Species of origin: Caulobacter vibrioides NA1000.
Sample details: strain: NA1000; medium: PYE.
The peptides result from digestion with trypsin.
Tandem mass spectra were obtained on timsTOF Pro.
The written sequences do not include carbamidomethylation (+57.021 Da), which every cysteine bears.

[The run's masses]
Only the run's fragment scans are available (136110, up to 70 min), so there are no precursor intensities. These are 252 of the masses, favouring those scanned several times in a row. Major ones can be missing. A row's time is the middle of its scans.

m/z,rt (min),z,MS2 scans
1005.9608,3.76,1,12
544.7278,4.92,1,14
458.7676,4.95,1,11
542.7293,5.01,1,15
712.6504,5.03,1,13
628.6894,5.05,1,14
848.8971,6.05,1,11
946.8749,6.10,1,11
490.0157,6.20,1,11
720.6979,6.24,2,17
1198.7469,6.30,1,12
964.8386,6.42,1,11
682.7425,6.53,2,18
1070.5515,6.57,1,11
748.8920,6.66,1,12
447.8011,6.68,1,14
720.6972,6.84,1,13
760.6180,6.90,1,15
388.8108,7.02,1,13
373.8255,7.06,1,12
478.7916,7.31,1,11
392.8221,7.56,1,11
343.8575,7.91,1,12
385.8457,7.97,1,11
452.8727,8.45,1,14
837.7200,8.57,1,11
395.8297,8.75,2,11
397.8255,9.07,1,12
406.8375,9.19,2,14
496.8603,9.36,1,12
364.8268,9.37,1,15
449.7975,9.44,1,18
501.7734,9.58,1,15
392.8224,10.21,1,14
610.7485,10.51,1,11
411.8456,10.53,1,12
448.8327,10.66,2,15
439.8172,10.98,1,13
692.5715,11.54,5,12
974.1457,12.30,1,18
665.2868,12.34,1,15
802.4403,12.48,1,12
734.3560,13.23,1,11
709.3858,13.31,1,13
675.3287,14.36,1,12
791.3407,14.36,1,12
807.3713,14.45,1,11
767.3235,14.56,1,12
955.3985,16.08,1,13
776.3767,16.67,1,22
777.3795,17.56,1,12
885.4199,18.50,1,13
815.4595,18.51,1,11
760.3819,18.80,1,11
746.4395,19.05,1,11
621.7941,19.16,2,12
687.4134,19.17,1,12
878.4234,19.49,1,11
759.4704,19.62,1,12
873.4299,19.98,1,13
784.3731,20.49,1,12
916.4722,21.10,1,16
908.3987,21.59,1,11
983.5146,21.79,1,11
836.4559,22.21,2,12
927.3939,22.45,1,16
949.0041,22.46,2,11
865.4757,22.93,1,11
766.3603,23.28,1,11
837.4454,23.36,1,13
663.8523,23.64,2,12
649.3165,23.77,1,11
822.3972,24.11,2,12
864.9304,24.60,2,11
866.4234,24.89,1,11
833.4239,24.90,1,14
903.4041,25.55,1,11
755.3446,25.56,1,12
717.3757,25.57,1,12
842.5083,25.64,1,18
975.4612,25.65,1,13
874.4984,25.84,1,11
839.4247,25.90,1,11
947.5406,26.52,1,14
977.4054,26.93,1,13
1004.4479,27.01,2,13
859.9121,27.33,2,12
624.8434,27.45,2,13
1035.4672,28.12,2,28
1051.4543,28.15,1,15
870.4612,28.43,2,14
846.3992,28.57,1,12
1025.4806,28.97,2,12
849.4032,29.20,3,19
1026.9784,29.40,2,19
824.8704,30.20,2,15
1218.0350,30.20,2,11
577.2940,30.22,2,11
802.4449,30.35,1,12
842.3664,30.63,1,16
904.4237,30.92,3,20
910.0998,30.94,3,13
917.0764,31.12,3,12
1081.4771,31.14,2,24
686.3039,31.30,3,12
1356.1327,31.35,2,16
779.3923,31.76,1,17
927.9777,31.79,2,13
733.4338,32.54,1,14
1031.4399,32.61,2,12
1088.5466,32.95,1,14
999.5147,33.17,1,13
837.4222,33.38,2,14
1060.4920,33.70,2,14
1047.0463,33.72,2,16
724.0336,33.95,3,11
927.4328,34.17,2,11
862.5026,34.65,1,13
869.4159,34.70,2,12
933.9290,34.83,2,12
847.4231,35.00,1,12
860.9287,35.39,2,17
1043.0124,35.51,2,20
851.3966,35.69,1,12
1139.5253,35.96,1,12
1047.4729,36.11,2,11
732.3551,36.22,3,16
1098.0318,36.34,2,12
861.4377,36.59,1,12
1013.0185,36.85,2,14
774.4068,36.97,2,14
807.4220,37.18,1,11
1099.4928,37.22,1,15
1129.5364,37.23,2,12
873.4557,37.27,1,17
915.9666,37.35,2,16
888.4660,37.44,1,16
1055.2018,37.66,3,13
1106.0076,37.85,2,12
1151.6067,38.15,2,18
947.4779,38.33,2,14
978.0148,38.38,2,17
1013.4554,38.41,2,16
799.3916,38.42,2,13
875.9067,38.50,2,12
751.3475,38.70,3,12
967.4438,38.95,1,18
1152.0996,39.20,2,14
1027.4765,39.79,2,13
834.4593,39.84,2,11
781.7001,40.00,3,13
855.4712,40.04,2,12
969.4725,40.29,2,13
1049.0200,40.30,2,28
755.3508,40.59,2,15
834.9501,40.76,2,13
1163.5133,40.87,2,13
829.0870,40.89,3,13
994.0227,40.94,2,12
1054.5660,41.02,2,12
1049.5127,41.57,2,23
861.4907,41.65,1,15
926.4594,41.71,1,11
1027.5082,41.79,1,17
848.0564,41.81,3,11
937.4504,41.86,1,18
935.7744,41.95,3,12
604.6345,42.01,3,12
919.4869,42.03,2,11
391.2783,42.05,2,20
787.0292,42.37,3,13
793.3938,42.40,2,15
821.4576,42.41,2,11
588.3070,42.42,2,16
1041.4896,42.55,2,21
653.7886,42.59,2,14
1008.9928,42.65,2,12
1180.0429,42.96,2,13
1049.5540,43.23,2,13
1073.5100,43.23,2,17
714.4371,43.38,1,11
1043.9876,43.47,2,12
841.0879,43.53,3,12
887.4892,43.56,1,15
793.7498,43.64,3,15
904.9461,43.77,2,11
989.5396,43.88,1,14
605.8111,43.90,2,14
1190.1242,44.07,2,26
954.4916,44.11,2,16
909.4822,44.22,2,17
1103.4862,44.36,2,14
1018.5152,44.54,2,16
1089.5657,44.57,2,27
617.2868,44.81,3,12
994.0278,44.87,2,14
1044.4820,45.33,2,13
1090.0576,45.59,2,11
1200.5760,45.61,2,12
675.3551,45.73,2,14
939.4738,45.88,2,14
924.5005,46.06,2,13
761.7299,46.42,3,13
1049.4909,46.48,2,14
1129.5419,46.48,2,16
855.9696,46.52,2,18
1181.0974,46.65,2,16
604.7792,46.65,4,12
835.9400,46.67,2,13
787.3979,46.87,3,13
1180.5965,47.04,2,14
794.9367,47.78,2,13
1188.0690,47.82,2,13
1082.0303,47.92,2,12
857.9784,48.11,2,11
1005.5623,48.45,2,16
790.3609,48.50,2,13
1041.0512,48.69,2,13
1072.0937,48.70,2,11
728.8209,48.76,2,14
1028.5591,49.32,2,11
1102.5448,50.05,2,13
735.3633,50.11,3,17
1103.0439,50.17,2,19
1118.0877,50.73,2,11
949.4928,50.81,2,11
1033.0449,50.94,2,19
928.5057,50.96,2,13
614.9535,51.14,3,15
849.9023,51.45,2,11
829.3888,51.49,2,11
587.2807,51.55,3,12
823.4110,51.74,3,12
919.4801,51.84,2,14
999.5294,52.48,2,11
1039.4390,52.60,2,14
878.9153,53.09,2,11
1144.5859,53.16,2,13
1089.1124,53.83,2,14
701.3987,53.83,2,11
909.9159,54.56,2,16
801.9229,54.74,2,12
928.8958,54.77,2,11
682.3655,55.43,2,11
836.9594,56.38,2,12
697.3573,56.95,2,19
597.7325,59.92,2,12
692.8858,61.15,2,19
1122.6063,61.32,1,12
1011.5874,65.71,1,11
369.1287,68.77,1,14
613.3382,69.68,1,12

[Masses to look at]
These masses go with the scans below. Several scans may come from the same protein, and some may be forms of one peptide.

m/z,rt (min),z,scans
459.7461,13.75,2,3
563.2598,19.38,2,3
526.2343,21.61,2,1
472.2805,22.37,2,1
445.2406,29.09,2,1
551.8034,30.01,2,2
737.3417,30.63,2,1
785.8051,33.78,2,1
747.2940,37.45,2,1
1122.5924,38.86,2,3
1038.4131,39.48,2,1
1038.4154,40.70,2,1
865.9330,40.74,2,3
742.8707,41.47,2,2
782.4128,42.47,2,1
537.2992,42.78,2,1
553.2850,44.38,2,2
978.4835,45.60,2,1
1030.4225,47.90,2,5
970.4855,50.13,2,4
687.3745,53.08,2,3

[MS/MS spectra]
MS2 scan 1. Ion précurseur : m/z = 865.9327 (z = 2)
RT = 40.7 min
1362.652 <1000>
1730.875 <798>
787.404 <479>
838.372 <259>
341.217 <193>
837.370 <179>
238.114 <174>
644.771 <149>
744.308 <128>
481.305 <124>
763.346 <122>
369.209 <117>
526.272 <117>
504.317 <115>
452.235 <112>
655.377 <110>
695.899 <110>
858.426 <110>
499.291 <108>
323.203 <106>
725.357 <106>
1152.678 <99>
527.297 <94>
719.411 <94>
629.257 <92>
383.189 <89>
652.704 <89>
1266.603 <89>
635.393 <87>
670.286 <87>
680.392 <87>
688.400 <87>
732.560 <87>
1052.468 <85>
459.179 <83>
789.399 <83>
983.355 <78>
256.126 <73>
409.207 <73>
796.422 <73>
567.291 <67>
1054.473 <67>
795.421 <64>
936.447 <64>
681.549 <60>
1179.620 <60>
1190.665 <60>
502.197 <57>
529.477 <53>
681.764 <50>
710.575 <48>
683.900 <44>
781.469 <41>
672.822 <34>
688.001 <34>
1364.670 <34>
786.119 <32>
Peptide call: GTPLPTLDVPATYDDR (0.70)
Matched peaks: 238.114 b3-H2O, 256.126 b3, 341.217 a4, 369.209 b4, 383.189 int DVPA, 672.822 y12-H2O^2, 680.392 b7, 795.421 b8, 837.370 y7, 936.447 y8, 1362.652 y12

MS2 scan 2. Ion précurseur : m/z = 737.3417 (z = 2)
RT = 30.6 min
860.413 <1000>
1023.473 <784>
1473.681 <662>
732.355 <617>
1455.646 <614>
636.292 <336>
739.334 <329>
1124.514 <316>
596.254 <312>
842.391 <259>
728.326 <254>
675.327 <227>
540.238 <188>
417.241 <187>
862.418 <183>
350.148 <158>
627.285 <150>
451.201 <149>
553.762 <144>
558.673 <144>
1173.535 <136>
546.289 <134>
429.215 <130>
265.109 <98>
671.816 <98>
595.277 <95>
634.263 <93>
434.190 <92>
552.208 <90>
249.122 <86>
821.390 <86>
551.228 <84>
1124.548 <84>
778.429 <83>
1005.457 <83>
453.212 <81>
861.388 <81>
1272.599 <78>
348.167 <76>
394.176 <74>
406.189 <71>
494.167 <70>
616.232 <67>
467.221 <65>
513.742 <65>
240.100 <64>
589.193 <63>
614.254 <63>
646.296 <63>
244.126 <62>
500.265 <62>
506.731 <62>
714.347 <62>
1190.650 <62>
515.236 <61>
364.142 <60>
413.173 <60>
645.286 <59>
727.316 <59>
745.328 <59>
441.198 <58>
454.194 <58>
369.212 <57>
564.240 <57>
Peptide call: MAFTYQGEELER (0.99)
Matched peaks: 249.122 int FT, 350.148 b3, 417.241 y3, 451.201 b4, 546.289 y4, 553.762 y9-H2O^2, 596.254 b5-H2O, 614.254 b5, 627.285 y10-H2O^2, 636.292 y10^2, 671.816 y11^2, 675.327 y5, 714.347 y6-H2O, 728.326 precursor-H2O^2, 732.355 y6, 842.391 y7-H2O, 860.413 y7, 1005.457 y8-H2O, 1023.473 y8, 1124.514 y9

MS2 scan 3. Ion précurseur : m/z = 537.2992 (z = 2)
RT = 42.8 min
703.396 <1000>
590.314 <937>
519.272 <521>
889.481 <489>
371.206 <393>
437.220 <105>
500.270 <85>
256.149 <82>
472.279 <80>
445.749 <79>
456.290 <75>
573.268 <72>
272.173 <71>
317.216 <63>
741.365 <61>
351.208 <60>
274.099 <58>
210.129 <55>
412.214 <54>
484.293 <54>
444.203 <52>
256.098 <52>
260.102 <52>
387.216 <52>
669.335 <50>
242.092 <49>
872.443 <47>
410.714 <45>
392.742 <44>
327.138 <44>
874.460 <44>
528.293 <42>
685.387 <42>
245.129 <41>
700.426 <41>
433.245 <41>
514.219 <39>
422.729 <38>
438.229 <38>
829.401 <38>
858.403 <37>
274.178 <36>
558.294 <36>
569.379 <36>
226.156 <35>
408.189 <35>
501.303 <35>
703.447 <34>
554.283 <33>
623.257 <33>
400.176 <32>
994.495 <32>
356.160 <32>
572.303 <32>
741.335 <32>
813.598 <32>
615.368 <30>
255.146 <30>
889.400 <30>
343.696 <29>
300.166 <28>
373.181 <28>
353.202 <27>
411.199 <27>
Peptide call: ALWLASDLGK (0.99)
Matched peaks: 317.216 y3, 343.696 y7-NH3^2, 353.202 b3-H2O, 371.206 b3, 484.293 b4, 519.272 y5, 528.293 precursor-H2O^2, 572.303 y6-H2O, 590.314 y6, 685.387 y7-H2O, 703.396 y7, 872.443 y8-NH3, 889.481 y8

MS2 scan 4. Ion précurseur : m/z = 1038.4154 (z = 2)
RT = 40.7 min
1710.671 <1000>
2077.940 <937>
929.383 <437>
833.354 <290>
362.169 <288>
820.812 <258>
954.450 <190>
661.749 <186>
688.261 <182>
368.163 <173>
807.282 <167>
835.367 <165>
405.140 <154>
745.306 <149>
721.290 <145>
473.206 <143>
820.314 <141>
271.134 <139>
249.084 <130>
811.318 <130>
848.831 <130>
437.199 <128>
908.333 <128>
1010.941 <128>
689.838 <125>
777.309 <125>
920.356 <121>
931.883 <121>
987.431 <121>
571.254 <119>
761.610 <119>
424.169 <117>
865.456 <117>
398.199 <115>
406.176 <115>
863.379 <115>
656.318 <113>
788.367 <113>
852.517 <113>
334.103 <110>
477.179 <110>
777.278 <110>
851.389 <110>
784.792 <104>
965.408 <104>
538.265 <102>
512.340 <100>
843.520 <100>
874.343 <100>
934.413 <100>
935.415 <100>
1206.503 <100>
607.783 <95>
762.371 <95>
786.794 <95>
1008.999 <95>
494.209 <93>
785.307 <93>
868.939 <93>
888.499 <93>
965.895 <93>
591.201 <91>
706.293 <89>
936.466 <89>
Peptide call: TM[Oxidation]IPCDVTDDASMDAAFAE (0.75)
Matched peaks: 362.169 b3, 437.199 y4, 833.354 b7, 934.413 b8, 935.415 b8+i, 1710.671 b16

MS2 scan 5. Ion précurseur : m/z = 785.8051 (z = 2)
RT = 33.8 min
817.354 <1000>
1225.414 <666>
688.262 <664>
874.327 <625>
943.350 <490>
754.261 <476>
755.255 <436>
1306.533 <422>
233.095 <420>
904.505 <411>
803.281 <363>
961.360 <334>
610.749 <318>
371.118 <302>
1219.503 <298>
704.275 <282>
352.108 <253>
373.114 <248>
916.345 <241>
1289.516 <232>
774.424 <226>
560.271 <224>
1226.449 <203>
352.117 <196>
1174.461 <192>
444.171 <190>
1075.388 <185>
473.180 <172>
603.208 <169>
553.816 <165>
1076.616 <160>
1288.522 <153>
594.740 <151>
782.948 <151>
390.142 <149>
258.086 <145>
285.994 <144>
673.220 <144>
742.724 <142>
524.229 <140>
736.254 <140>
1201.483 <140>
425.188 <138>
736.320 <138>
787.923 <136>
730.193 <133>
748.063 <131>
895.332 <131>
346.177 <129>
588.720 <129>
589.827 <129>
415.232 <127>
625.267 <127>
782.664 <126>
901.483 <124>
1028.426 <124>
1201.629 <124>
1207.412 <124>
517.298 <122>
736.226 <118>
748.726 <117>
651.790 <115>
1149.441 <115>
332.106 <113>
Peptide call: TMIPCDVTDDASMD (0.60)
Matched peaks: 233.095 b2, 332.106 int TDD, 346.177 b3, 352.117 y3, 373.114 int PCD, 688.262 int PCDVTD, 736.254 y7-H2O, 754.261 y7, 817.354 b7, 1201.483 b11-H2O, 1207.412 y11-H2O, 1219.503 b11, 1225.414 y11, 1288.522 b12-H2O, 1289.516 b12-H2O+i, 1306.533 b12

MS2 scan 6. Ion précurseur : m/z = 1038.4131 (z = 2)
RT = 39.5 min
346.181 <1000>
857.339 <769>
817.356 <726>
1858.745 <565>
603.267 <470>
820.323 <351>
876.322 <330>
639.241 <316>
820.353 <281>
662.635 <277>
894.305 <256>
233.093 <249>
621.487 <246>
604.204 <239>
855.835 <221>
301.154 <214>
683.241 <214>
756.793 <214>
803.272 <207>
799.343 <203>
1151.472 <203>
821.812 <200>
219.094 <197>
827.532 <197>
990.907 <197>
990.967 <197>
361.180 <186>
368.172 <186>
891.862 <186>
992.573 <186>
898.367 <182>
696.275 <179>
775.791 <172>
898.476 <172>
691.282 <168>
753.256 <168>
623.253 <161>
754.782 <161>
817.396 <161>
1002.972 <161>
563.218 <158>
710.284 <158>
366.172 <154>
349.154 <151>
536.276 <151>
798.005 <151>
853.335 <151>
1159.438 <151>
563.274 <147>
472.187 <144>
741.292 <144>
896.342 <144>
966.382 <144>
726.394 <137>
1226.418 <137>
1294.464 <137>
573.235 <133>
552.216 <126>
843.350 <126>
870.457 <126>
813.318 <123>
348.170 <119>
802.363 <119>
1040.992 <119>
Peptide call: TMIPCDVTDDASM[Oxidation]DAAFAE (0.85)
Matched peaks: 219.094 y2, 233.093 b2, 346.181 b3, 366.172 y3, 472.187 int PCDV, 573.235 int PCDVT, 603.267 b5, 799.343 b7-H2O, 817.356 b7, 857.339 y8

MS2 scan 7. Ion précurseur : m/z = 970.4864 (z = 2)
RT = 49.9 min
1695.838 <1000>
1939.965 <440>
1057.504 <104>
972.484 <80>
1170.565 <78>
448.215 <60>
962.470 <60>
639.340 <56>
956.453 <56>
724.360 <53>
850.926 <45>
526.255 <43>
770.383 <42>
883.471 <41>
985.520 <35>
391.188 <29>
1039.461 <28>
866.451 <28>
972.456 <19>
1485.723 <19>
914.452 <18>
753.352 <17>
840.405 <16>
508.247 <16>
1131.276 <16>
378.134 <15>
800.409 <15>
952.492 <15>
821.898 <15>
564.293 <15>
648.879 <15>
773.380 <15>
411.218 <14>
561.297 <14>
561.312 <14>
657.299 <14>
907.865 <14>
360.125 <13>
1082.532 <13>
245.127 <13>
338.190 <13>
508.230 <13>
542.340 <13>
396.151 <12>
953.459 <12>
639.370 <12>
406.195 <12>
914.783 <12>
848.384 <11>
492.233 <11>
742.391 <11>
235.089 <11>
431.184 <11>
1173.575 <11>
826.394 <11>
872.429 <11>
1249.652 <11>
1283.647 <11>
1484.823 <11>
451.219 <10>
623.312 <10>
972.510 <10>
Peptide call: LMPNGGSLITMTYLGSER (0.50); IMPNGGSLITMTYLGSER (0.50)
Mass alone cannot separate the I and L versions.
Matched peaks for the first candidate: 391.188 y3, 431.184 y4-NH3, 448.215 y4, 561.297 y5, 657.299 b7, 724.360 y6, 742.391 a8, 753.352 b8-NH3, 770.383 b8, 866.451 b9-NH3, 883.471 b9, 956.453 y8, 1057.504 y9, 1170.565 y10, 1283.647 y11, 1695.838 y16, 1939.965 precursor

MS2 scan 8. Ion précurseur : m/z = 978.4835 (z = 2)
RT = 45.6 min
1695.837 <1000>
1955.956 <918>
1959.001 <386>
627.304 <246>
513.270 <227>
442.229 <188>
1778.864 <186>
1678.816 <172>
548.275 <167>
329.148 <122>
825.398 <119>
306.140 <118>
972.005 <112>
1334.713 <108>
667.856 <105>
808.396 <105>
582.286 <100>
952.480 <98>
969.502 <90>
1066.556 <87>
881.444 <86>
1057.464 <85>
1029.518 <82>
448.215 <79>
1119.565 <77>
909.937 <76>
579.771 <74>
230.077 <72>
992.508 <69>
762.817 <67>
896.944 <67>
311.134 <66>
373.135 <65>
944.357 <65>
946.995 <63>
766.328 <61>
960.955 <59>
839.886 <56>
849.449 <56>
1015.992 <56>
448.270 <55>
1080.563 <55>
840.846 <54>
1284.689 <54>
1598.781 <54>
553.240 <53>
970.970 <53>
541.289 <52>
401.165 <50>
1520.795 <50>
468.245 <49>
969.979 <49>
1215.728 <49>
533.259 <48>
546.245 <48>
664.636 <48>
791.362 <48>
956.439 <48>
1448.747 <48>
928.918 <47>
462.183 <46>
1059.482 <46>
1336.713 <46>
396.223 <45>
Peptide call: LM[Oxidation]PNGGSLITMTYLGSER (0.45); IM[Oxidation]PNGGSLITMTYLGSER (0.45)
Mass alone cannot separate the I and L versions.
Matched peaks for the first candidate: 448.215 y4, 825.398 y7, 881.444 b9-H2O, 956.439 y8, 969.979 precursor-NH3^2, 1598.781 y15, 1678.816 y16-NH3, 1695.837 y16, 1778.864 y17-CH4SO, 1955.956 precursor

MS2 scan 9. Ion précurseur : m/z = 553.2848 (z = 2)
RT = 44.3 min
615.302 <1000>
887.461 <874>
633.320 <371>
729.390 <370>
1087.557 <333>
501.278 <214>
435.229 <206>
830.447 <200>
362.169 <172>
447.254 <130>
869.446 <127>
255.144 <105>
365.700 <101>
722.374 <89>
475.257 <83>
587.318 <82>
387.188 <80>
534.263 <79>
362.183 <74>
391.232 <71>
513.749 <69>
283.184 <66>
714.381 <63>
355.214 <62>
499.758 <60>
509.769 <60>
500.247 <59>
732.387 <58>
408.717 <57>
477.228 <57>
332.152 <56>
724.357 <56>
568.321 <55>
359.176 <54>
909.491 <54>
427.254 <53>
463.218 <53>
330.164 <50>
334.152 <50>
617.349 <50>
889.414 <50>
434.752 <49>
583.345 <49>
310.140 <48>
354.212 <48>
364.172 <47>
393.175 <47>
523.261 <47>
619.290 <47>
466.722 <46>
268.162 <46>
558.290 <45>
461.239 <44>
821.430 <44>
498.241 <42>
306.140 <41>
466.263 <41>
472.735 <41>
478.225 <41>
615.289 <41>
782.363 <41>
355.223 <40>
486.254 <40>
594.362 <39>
Peptide call: AFGTIDFVVH (0.99)
Matched peaks: 255.144 y2, 330.164 int TID, 354.212 y3, 362.169 int DFV, 387.188 int GTID, 435.229 y8-H2O^2, 461.239 int DFVV, 501.278 y4, 729.390 y6, 830.447 y7, 869.446 y8-H2O, 887.461 y8

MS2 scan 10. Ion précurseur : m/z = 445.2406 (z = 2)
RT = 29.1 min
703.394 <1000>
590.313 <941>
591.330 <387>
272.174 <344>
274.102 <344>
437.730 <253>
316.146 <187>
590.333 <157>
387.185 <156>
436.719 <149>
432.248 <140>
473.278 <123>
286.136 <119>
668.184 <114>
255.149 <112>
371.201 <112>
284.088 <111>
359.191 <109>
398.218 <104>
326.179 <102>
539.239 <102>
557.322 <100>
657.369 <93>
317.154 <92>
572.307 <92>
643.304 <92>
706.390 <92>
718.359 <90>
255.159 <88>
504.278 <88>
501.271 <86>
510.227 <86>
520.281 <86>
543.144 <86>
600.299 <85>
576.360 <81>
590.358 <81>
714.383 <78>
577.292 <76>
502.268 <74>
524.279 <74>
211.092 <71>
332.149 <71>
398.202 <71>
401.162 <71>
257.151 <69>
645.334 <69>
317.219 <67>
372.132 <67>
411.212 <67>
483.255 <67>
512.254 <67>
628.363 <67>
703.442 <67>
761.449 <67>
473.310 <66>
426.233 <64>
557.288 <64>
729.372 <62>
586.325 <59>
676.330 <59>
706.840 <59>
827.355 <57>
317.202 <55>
Compared with scan 3, this peptide measures about 184.12 Da lighter. Shared peaks include that scan's y3, y6 and y7.
Peptide call: WLASDLGK (0.95)
Matched peaks: 272.174 a2, 274.102 int ASD, 317.219 y3, 371.201 b3, 387.185 int LASD, 432.248 y4, 501.271 y5-H2O, 572.307 y6-H2O, 590.313 y6, 703.394 y7

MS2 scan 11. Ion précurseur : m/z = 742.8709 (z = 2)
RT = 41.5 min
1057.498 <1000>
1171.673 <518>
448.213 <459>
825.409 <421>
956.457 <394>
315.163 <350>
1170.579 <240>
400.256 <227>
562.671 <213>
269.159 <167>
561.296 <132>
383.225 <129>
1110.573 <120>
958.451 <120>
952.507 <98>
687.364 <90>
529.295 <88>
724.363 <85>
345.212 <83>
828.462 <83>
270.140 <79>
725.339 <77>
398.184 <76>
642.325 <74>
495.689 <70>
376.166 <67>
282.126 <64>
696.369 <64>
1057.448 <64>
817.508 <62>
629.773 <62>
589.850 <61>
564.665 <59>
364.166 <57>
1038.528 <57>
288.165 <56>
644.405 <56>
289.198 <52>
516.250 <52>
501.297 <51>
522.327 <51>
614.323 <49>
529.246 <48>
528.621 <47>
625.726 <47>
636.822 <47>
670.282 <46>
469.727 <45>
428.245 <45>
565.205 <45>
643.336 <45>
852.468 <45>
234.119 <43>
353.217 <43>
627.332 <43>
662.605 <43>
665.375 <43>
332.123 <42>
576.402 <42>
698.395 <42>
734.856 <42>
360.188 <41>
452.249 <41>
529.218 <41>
Peptide call: GGSLITMTYLGSER (0.99)
Matched peaks: 315.163 b4, 400.256 a5, 428.245 b5, 448.213 y4, 469.727 y8-H2O^2, 501.297 a6, 529.246 y9^2, 529.295 b6, 561.296 y5, 642.325 y11^2, 724.363 y6, 825.409 y7, 956.457 y8, 1057.498 y9, 1170.579 y10

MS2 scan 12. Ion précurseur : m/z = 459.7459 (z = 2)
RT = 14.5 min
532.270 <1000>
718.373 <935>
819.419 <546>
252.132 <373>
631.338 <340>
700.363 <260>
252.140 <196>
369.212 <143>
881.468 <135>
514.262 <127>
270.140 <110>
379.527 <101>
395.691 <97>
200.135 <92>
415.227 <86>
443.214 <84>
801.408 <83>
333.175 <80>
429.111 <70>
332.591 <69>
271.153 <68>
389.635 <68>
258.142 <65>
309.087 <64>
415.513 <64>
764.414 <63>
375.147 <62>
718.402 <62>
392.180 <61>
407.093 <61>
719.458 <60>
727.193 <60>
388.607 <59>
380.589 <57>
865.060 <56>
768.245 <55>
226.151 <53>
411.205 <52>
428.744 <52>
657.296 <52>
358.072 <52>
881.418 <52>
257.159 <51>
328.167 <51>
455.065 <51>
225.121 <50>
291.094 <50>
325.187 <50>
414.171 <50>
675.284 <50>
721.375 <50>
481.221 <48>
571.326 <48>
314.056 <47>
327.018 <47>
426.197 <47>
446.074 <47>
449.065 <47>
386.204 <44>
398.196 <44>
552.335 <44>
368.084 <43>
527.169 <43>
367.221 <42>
Peptide call: VTSVAGAGKE (0.99)
Matched peaks: 257.159 int AGK, 258.142 y2-H2O, 270.140 b3-H2O, 333.175 y3, 369.212 b4-H2O, 386.204 y4-H2O, 514.262 y6-H2O, 532.270 y6, 631.338 y7, 700.363 y8-H2O, 718.373 y8, 801.408 y9-H2O, 819.419 y9

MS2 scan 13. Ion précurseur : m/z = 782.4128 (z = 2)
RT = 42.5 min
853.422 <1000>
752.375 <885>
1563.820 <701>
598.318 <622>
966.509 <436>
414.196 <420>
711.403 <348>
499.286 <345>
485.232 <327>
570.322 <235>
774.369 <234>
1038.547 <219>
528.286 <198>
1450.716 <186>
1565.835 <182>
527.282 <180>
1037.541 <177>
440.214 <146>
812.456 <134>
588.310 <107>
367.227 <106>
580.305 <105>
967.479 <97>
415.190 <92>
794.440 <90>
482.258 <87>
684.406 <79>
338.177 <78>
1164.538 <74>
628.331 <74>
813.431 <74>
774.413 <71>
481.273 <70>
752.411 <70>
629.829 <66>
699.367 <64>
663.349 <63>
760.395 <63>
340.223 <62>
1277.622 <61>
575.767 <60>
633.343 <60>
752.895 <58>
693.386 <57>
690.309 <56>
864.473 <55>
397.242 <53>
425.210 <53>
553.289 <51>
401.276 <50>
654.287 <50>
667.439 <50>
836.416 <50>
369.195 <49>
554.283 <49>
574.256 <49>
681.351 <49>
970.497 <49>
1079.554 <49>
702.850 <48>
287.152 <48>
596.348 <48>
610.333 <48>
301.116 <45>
Peptide call: LAGGDLAITPMVSYR (0.99)
Matched peaks: 301.116 int AGGD, 338.177 y2, 414.196 b5, 425.210 y3, 499.286 a6, 527.282 b6, 570.322 a7, 580.305 b7-H2O, 598.318 b7, 681.351 y13-H2O^2, 693.386 b8-H2O, 711.403 b8, 752.375 y6, 794.440 b9-H2O, 812.456 b9, 853.422 y7, 966.509 y8, 1037.541 y9, 1038.547 y9+i, 1450.716 y14, 1563.820 precursor

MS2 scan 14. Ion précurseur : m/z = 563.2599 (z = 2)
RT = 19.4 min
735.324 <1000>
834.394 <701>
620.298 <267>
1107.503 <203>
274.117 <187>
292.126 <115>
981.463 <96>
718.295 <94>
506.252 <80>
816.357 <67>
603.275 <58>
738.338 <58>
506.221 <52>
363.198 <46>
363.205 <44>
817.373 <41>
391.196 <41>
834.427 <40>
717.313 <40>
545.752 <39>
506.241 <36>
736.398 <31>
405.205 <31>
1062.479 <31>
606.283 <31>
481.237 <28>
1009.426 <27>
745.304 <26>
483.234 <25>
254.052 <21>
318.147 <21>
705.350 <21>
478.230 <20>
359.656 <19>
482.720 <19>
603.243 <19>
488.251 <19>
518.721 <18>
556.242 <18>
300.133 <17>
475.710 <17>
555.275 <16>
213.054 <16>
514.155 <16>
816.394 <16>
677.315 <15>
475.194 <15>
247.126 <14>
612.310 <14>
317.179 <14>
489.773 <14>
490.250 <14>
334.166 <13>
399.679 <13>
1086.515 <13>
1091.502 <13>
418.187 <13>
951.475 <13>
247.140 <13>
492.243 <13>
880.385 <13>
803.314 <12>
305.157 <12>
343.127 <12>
Peptide call: GSFVDNTTRE (0.99)
Matched peaks: 274.117 b3-H2O, 292.126 b3, 359.656 y6-NH3^2, 363.198 a4, 391.196 b4, 405.205 y3, 478.230 a5, 482.720 y8-NH3^2, 488.251 y4-H2O, 506.221 b5, 506.252 y4, 603.243 b6-NH3, 603.275 y5-NH3, 620.298 y5, 717.313 y6-H2O, 718.295 y6-NH3, 735.324 y6, 816.394 y7-H2O, 817.373 y7-NH3, 834.394 y7, 981.463 y8

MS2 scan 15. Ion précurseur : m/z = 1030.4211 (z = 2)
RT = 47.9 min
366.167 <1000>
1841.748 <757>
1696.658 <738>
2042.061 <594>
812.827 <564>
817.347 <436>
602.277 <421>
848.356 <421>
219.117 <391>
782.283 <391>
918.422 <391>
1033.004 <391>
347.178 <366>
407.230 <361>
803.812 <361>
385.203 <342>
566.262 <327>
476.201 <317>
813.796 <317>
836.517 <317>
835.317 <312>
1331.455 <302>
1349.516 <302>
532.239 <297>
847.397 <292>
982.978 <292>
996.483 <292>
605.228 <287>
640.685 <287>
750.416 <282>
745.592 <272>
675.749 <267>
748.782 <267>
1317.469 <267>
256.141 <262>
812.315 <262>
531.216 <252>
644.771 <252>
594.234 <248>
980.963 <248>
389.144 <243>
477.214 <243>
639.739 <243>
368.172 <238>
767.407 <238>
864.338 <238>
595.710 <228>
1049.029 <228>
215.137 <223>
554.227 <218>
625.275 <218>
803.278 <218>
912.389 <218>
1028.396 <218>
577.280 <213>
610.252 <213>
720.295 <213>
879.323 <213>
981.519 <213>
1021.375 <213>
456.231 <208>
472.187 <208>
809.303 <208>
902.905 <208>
Peptide call: TMIPCDVTDDASMDAAFAE (0.50)
Matched peaks: 366.167 y3, 817.347 b7, 912.389 y9, 918.422 b8, 1696.658 y16-H2O, 1841.748 b17

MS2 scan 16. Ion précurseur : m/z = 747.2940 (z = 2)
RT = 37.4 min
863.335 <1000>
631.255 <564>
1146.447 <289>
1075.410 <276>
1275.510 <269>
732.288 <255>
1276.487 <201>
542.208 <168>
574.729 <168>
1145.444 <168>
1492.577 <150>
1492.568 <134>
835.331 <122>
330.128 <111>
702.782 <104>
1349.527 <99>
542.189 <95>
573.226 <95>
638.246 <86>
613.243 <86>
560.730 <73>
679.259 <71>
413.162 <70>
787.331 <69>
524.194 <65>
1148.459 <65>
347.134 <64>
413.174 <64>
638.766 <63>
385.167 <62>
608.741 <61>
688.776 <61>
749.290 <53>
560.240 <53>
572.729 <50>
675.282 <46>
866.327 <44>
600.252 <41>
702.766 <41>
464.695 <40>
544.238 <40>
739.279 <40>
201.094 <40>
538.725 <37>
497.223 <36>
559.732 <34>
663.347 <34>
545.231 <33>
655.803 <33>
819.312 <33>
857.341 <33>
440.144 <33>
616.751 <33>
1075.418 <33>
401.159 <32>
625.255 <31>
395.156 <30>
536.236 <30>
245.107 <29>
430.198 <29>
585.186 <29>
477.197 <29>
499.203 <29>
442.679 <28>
Peptide call: AGFHMMGMPDAEEA (0.99)
Matched peaks: 330.128 y3-H2O, 401.159 y4-H2O, 413.162 int PDAE, 542.208 int PDAEE, 544.238 b5, 613.243 y6-H2O, 631.255 y6, 638.246 b12^2, 675.282 b6, 702.766 b13^2, 732.288 b7, 819.312 y8, 863.335 b8, 1075.418 b10, 1146.447 b11, 1275.510 b12

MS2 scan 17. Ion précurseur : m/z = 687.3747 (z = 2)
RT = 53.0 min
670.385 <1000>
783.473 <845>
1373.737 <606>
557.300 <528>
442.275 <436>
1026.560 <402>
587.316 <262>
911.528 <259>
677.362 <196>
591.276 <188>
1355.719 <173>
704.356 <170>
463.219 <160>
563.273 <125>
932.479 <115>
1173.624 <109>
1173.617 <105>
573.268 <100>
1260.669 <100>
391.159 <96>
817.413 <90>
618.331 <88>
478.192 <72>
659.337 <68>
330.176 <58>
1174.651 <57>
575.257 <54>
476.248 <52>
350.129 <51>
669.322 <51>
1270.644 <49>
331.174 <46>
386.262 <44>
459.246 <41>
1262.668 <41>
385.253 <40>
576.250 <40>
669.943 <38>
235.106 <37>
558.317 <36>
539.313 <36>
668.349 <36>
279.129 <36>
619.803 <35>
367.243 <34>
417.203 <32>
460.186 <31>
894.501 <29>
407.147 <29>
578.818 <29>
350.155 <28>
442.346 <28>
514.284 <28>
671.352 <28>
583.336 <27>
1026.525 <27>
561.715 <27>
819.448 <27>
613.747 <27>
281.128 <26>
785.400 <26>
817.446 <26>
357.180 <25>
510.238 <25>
Peptide call: LSFDQLLDGPIR (0.99)
Matched peaks: 235.106 int SF, 330.176 b3-H2O, 367.243 y3-H2O, 385.253 y3, 391.159 int FDQ, 442.275 y4, 463.219 b4, 478.192 int SFDQ, 557.300 y5, 573.268 b5-H2O, 587.316 y10^2, 591.276 b5, 670.385 y6, 704.356 b6, 783.473 y7, 817.446 b7, 894.501 y8-NH3, 911.528 y8, 932.479 b8, 1026.560 y9, 1173.624 y10, 1260.669 y11, 1373.737 precursor

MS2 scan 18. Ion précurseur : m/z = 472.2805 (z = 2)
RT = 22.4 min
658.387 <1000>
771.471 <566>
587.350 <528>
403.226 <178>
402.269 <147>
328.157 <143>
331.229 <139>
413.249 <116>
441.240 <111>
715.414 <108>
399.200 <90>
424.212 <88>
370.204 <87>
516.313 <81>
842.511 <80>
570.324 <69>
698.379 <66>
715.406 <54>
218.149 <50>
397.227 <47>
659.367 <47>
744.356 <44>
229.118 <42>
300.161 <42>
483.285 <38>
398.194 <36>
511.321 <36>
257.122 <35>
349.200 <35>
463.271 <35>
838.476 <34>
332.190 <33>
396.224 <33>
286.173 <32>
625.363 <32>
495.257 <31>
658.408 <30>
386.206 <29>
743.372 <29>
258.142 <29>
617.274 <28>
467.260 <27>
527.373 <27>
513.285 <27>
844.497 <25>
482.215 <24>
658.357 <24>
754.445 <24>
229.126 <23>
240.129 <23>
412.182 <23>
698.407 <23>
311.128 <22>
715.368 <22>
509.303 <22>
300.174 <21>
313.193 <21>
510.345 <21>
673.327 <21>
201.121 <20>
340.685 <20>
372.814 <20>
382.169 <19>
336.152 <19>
Peptide call: TALANAAIAK (0.99)
Matched peaks: 201.121 y2-NH3, 218.149 y2, 257.122 int ANA, 286.173 b3, 331.229 y3, 402.269 y4, 463.271 precursor-H2O^2, 570.324 y6-NH3, 587.350 y6, 658.387 y7, 754.445 y8-NH3, 771.471 y8, 842.511 y9

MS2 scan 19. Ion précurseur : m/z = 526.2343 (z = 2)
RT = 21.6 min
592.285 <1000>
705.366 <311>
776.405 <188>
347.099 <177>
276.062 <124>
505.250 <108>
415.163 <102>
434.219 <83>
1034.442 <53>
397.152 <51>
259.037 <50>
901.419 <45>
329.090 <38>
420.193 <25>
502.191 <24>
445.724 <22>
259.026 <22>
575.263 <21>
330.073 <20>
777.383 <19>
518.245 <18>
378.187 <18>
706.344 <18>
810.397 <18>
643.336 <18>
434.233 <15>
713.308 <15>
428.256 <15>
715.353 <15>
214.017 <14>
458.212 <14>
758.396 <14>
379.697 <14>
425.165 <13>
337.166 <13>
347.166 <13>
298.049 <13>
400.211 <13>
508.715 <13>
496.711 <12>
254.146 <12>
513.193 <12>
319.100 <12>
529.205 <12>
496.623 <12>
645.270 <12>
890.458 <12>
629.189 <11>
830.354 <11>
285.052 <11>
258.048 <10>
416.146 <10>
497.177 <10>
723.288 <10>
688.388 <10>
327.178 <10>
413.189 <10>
Peptide call: CN[Deamidated]AISAGAMR (0.99)
Matched peaks: 258.048 b2-H2O, 259.037 b2-NH3, 276.062 b2, 319.100 a3, 329.090 b3-H2O, 330.073 b3-NH3, 347.099 b3, 379.697 y8-H2O^2, 434.219 y4, 505.250 y5, 529.205 b5-H2O, 575.263 y6-NH3, 592.285 y6, 705.366 y7, 758.396 y8-H2O, 776.405 y8

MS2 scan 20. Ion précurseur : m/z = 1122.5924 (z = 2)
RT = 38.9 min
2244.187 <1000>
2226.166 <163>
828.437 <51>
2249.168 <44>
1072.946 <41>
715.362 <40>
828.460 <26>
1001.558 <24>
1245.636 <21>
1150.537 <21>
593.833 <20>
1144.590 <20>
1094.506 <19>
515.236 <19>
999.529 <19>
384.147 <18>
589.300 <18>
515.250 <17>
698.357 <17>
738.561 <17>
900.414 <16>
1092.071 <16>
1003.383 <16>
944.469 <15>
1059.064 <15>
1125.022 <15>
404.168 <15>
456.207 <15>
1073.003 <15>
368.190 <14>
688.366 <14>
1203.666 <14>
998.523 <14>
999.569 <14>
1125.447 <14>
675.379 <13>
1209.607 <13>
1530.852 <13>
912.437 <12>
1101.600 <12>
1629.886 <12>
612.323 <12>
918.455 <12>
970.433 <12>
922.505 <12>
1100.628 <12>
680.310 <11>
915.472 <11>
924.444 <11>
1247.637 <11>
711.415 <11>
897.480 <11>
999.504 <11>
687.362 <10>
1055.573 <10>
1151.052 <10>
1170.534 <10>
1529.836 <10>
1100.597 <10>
Peptide call: AGGTDITVLSQTTPNITVQTAR (0.90)
Matched peaks: 384.147 b5-H2O, 515.250 b6, 675.379 y6, 715.362 b8, 828.437 b9, 897.480 b10-H2O, 915.472 b10, 999.569 y9, 1100.597 y10, 1101.600 y10+i, 1144.590 b12, 1245.636 b13, 1529.836 y14, 1530.852 y14+i, 2244.187 precursor

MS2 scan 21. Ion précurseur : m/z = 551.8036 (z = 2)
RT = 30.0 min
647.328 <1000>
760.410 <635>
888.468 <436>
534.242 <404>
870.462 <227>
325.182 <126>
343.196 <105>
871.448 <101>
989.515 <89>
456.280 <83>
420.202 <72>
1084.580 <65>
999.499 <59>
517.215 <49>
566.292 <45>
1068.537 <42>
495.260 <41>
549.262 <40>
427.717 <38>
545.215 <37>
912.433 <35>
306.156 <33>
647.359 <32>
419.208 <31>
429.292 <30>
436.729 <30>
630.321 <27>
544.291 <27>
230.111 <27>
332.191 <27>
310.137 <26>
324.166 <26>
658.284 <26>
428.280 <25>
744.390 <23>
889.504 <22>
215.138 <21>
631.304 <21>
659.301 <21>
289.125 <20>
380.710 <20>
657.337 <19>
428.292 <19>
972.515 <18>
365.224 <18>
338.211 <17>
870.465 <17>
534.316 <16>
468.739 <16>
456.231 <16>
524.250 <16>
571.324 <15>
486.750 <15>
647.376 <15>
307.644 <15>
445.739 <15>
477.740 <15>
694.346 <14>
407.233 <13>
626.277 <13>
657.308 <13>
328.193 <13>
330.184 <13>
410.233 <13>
Peptide call: LTQLLNNMR (0.99)
Matched peaks: 215.138 b2, 230.111 int TQ, 306.156 y2, 324.166 y5^2, 325.182 b3-H2O, 343.196 b3, 380.710 y6^2, 420.202 y3, 456.280 b4, 486.750 y8-NH3^2, 495.260 y8^2, 517.215 y4-NH3, 534.242 y4, 647.328 y5, 760.410 y6, 871.448 y7-NH3, 888.468 y7, 989.515 y8

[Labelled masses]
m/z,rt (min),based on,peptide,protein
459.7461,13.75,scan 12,VTSVAGAGKE,rplU
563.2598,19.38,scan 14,GSFVDNTTRE,fabI
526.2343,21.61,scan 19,CN[Deamidated]AISAGAMR,fabI
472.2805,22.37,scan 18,TALANAAIAK,Stomatin/prohibitin-related protein (A0A0H3CA87)
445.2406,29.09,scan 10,WLASDLGK,fabI
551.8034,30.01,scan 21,LTQLLNNMR,"KRT10 of Homo sapiens (or a close relative), a contaminant"
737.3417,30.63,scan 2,MAFTYQGEELER,fabI
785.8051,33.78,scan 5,TMIPCDVTDDASMD (uncertain),"fabI, if the peptide is right"
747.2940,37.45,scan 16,AGFHMMGMPDAEEA,fabI
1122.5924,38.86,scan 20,AGGTDITVLSQTTPNITVQTAR,TonB-dependent receptor (A0A0H3C5N1)
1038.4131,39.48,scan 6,TMIPCDVTDDASM[Oxidation]DAAFAE,fabI
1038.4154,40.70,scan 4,TM[Oxidation]IPCDVTDDASMDAAFAE (uncertain),"fabI, if the peptide is right"
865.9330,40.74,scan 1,GTPLPTLDVPATYDDR (uncertain),"TonB-dependent receptor (A0A0H3C5N1), if the peptide is right"
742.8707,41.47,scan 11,GGSLITMTYLGSER,fabI
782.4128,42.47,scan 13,LAGGDLAITPMVSYR,TonB-dependent receptor (A0A0H3C5N1)
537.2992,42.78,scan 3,ALWLASDLGK,fabI
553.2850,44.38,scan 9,AFGTIDFVVH,fabI
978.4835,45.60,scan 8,LM[Oxidation]PNGGSLITMTYLGSER (I or L uncertain),fabI
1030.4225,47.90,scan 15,TMIPCDVTDDASMDAAFAE (uncertain),"fabI, if the peptide is right"
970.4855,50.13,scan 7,LMPNGGSLITMTYLGSER (I or L uncertain),fabI
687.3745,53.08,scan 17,LSFDQLLDGPIR,Stomatin/prohibitin-related protein (A0A0H3CA87)

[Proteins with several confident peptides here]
- Scans 2, 3, 6, 7, 8, 9, 10, 11, 14, 16 and 19: 10 peptides of Enoyl-[acyl-carrier-protein] reductase [NADH] (fabI, A0A0H3CEH0). These scans cover residues 44-55, 68-86, 90-99, 111-120, 143-160, 193-202, 238-247 and 258-271 of its 271 residues. Scans 4, 5 and 15 may belong here too.
- Scans 13 and 20: 2 peptides of TonB-dependent receptor (CCNA_00338, A0A0H3C5N1). These scans cover residues 68-89 and 650-664 of its 746 residues. Scan 1 may belong here too.
- Scans 17 and 18: 2 peptides of Stomatin/prohibitin-related protein (CCNA_02619, A0A0H3CA87). These scans cover residues 147-158 and 244-253 of its 301 residues.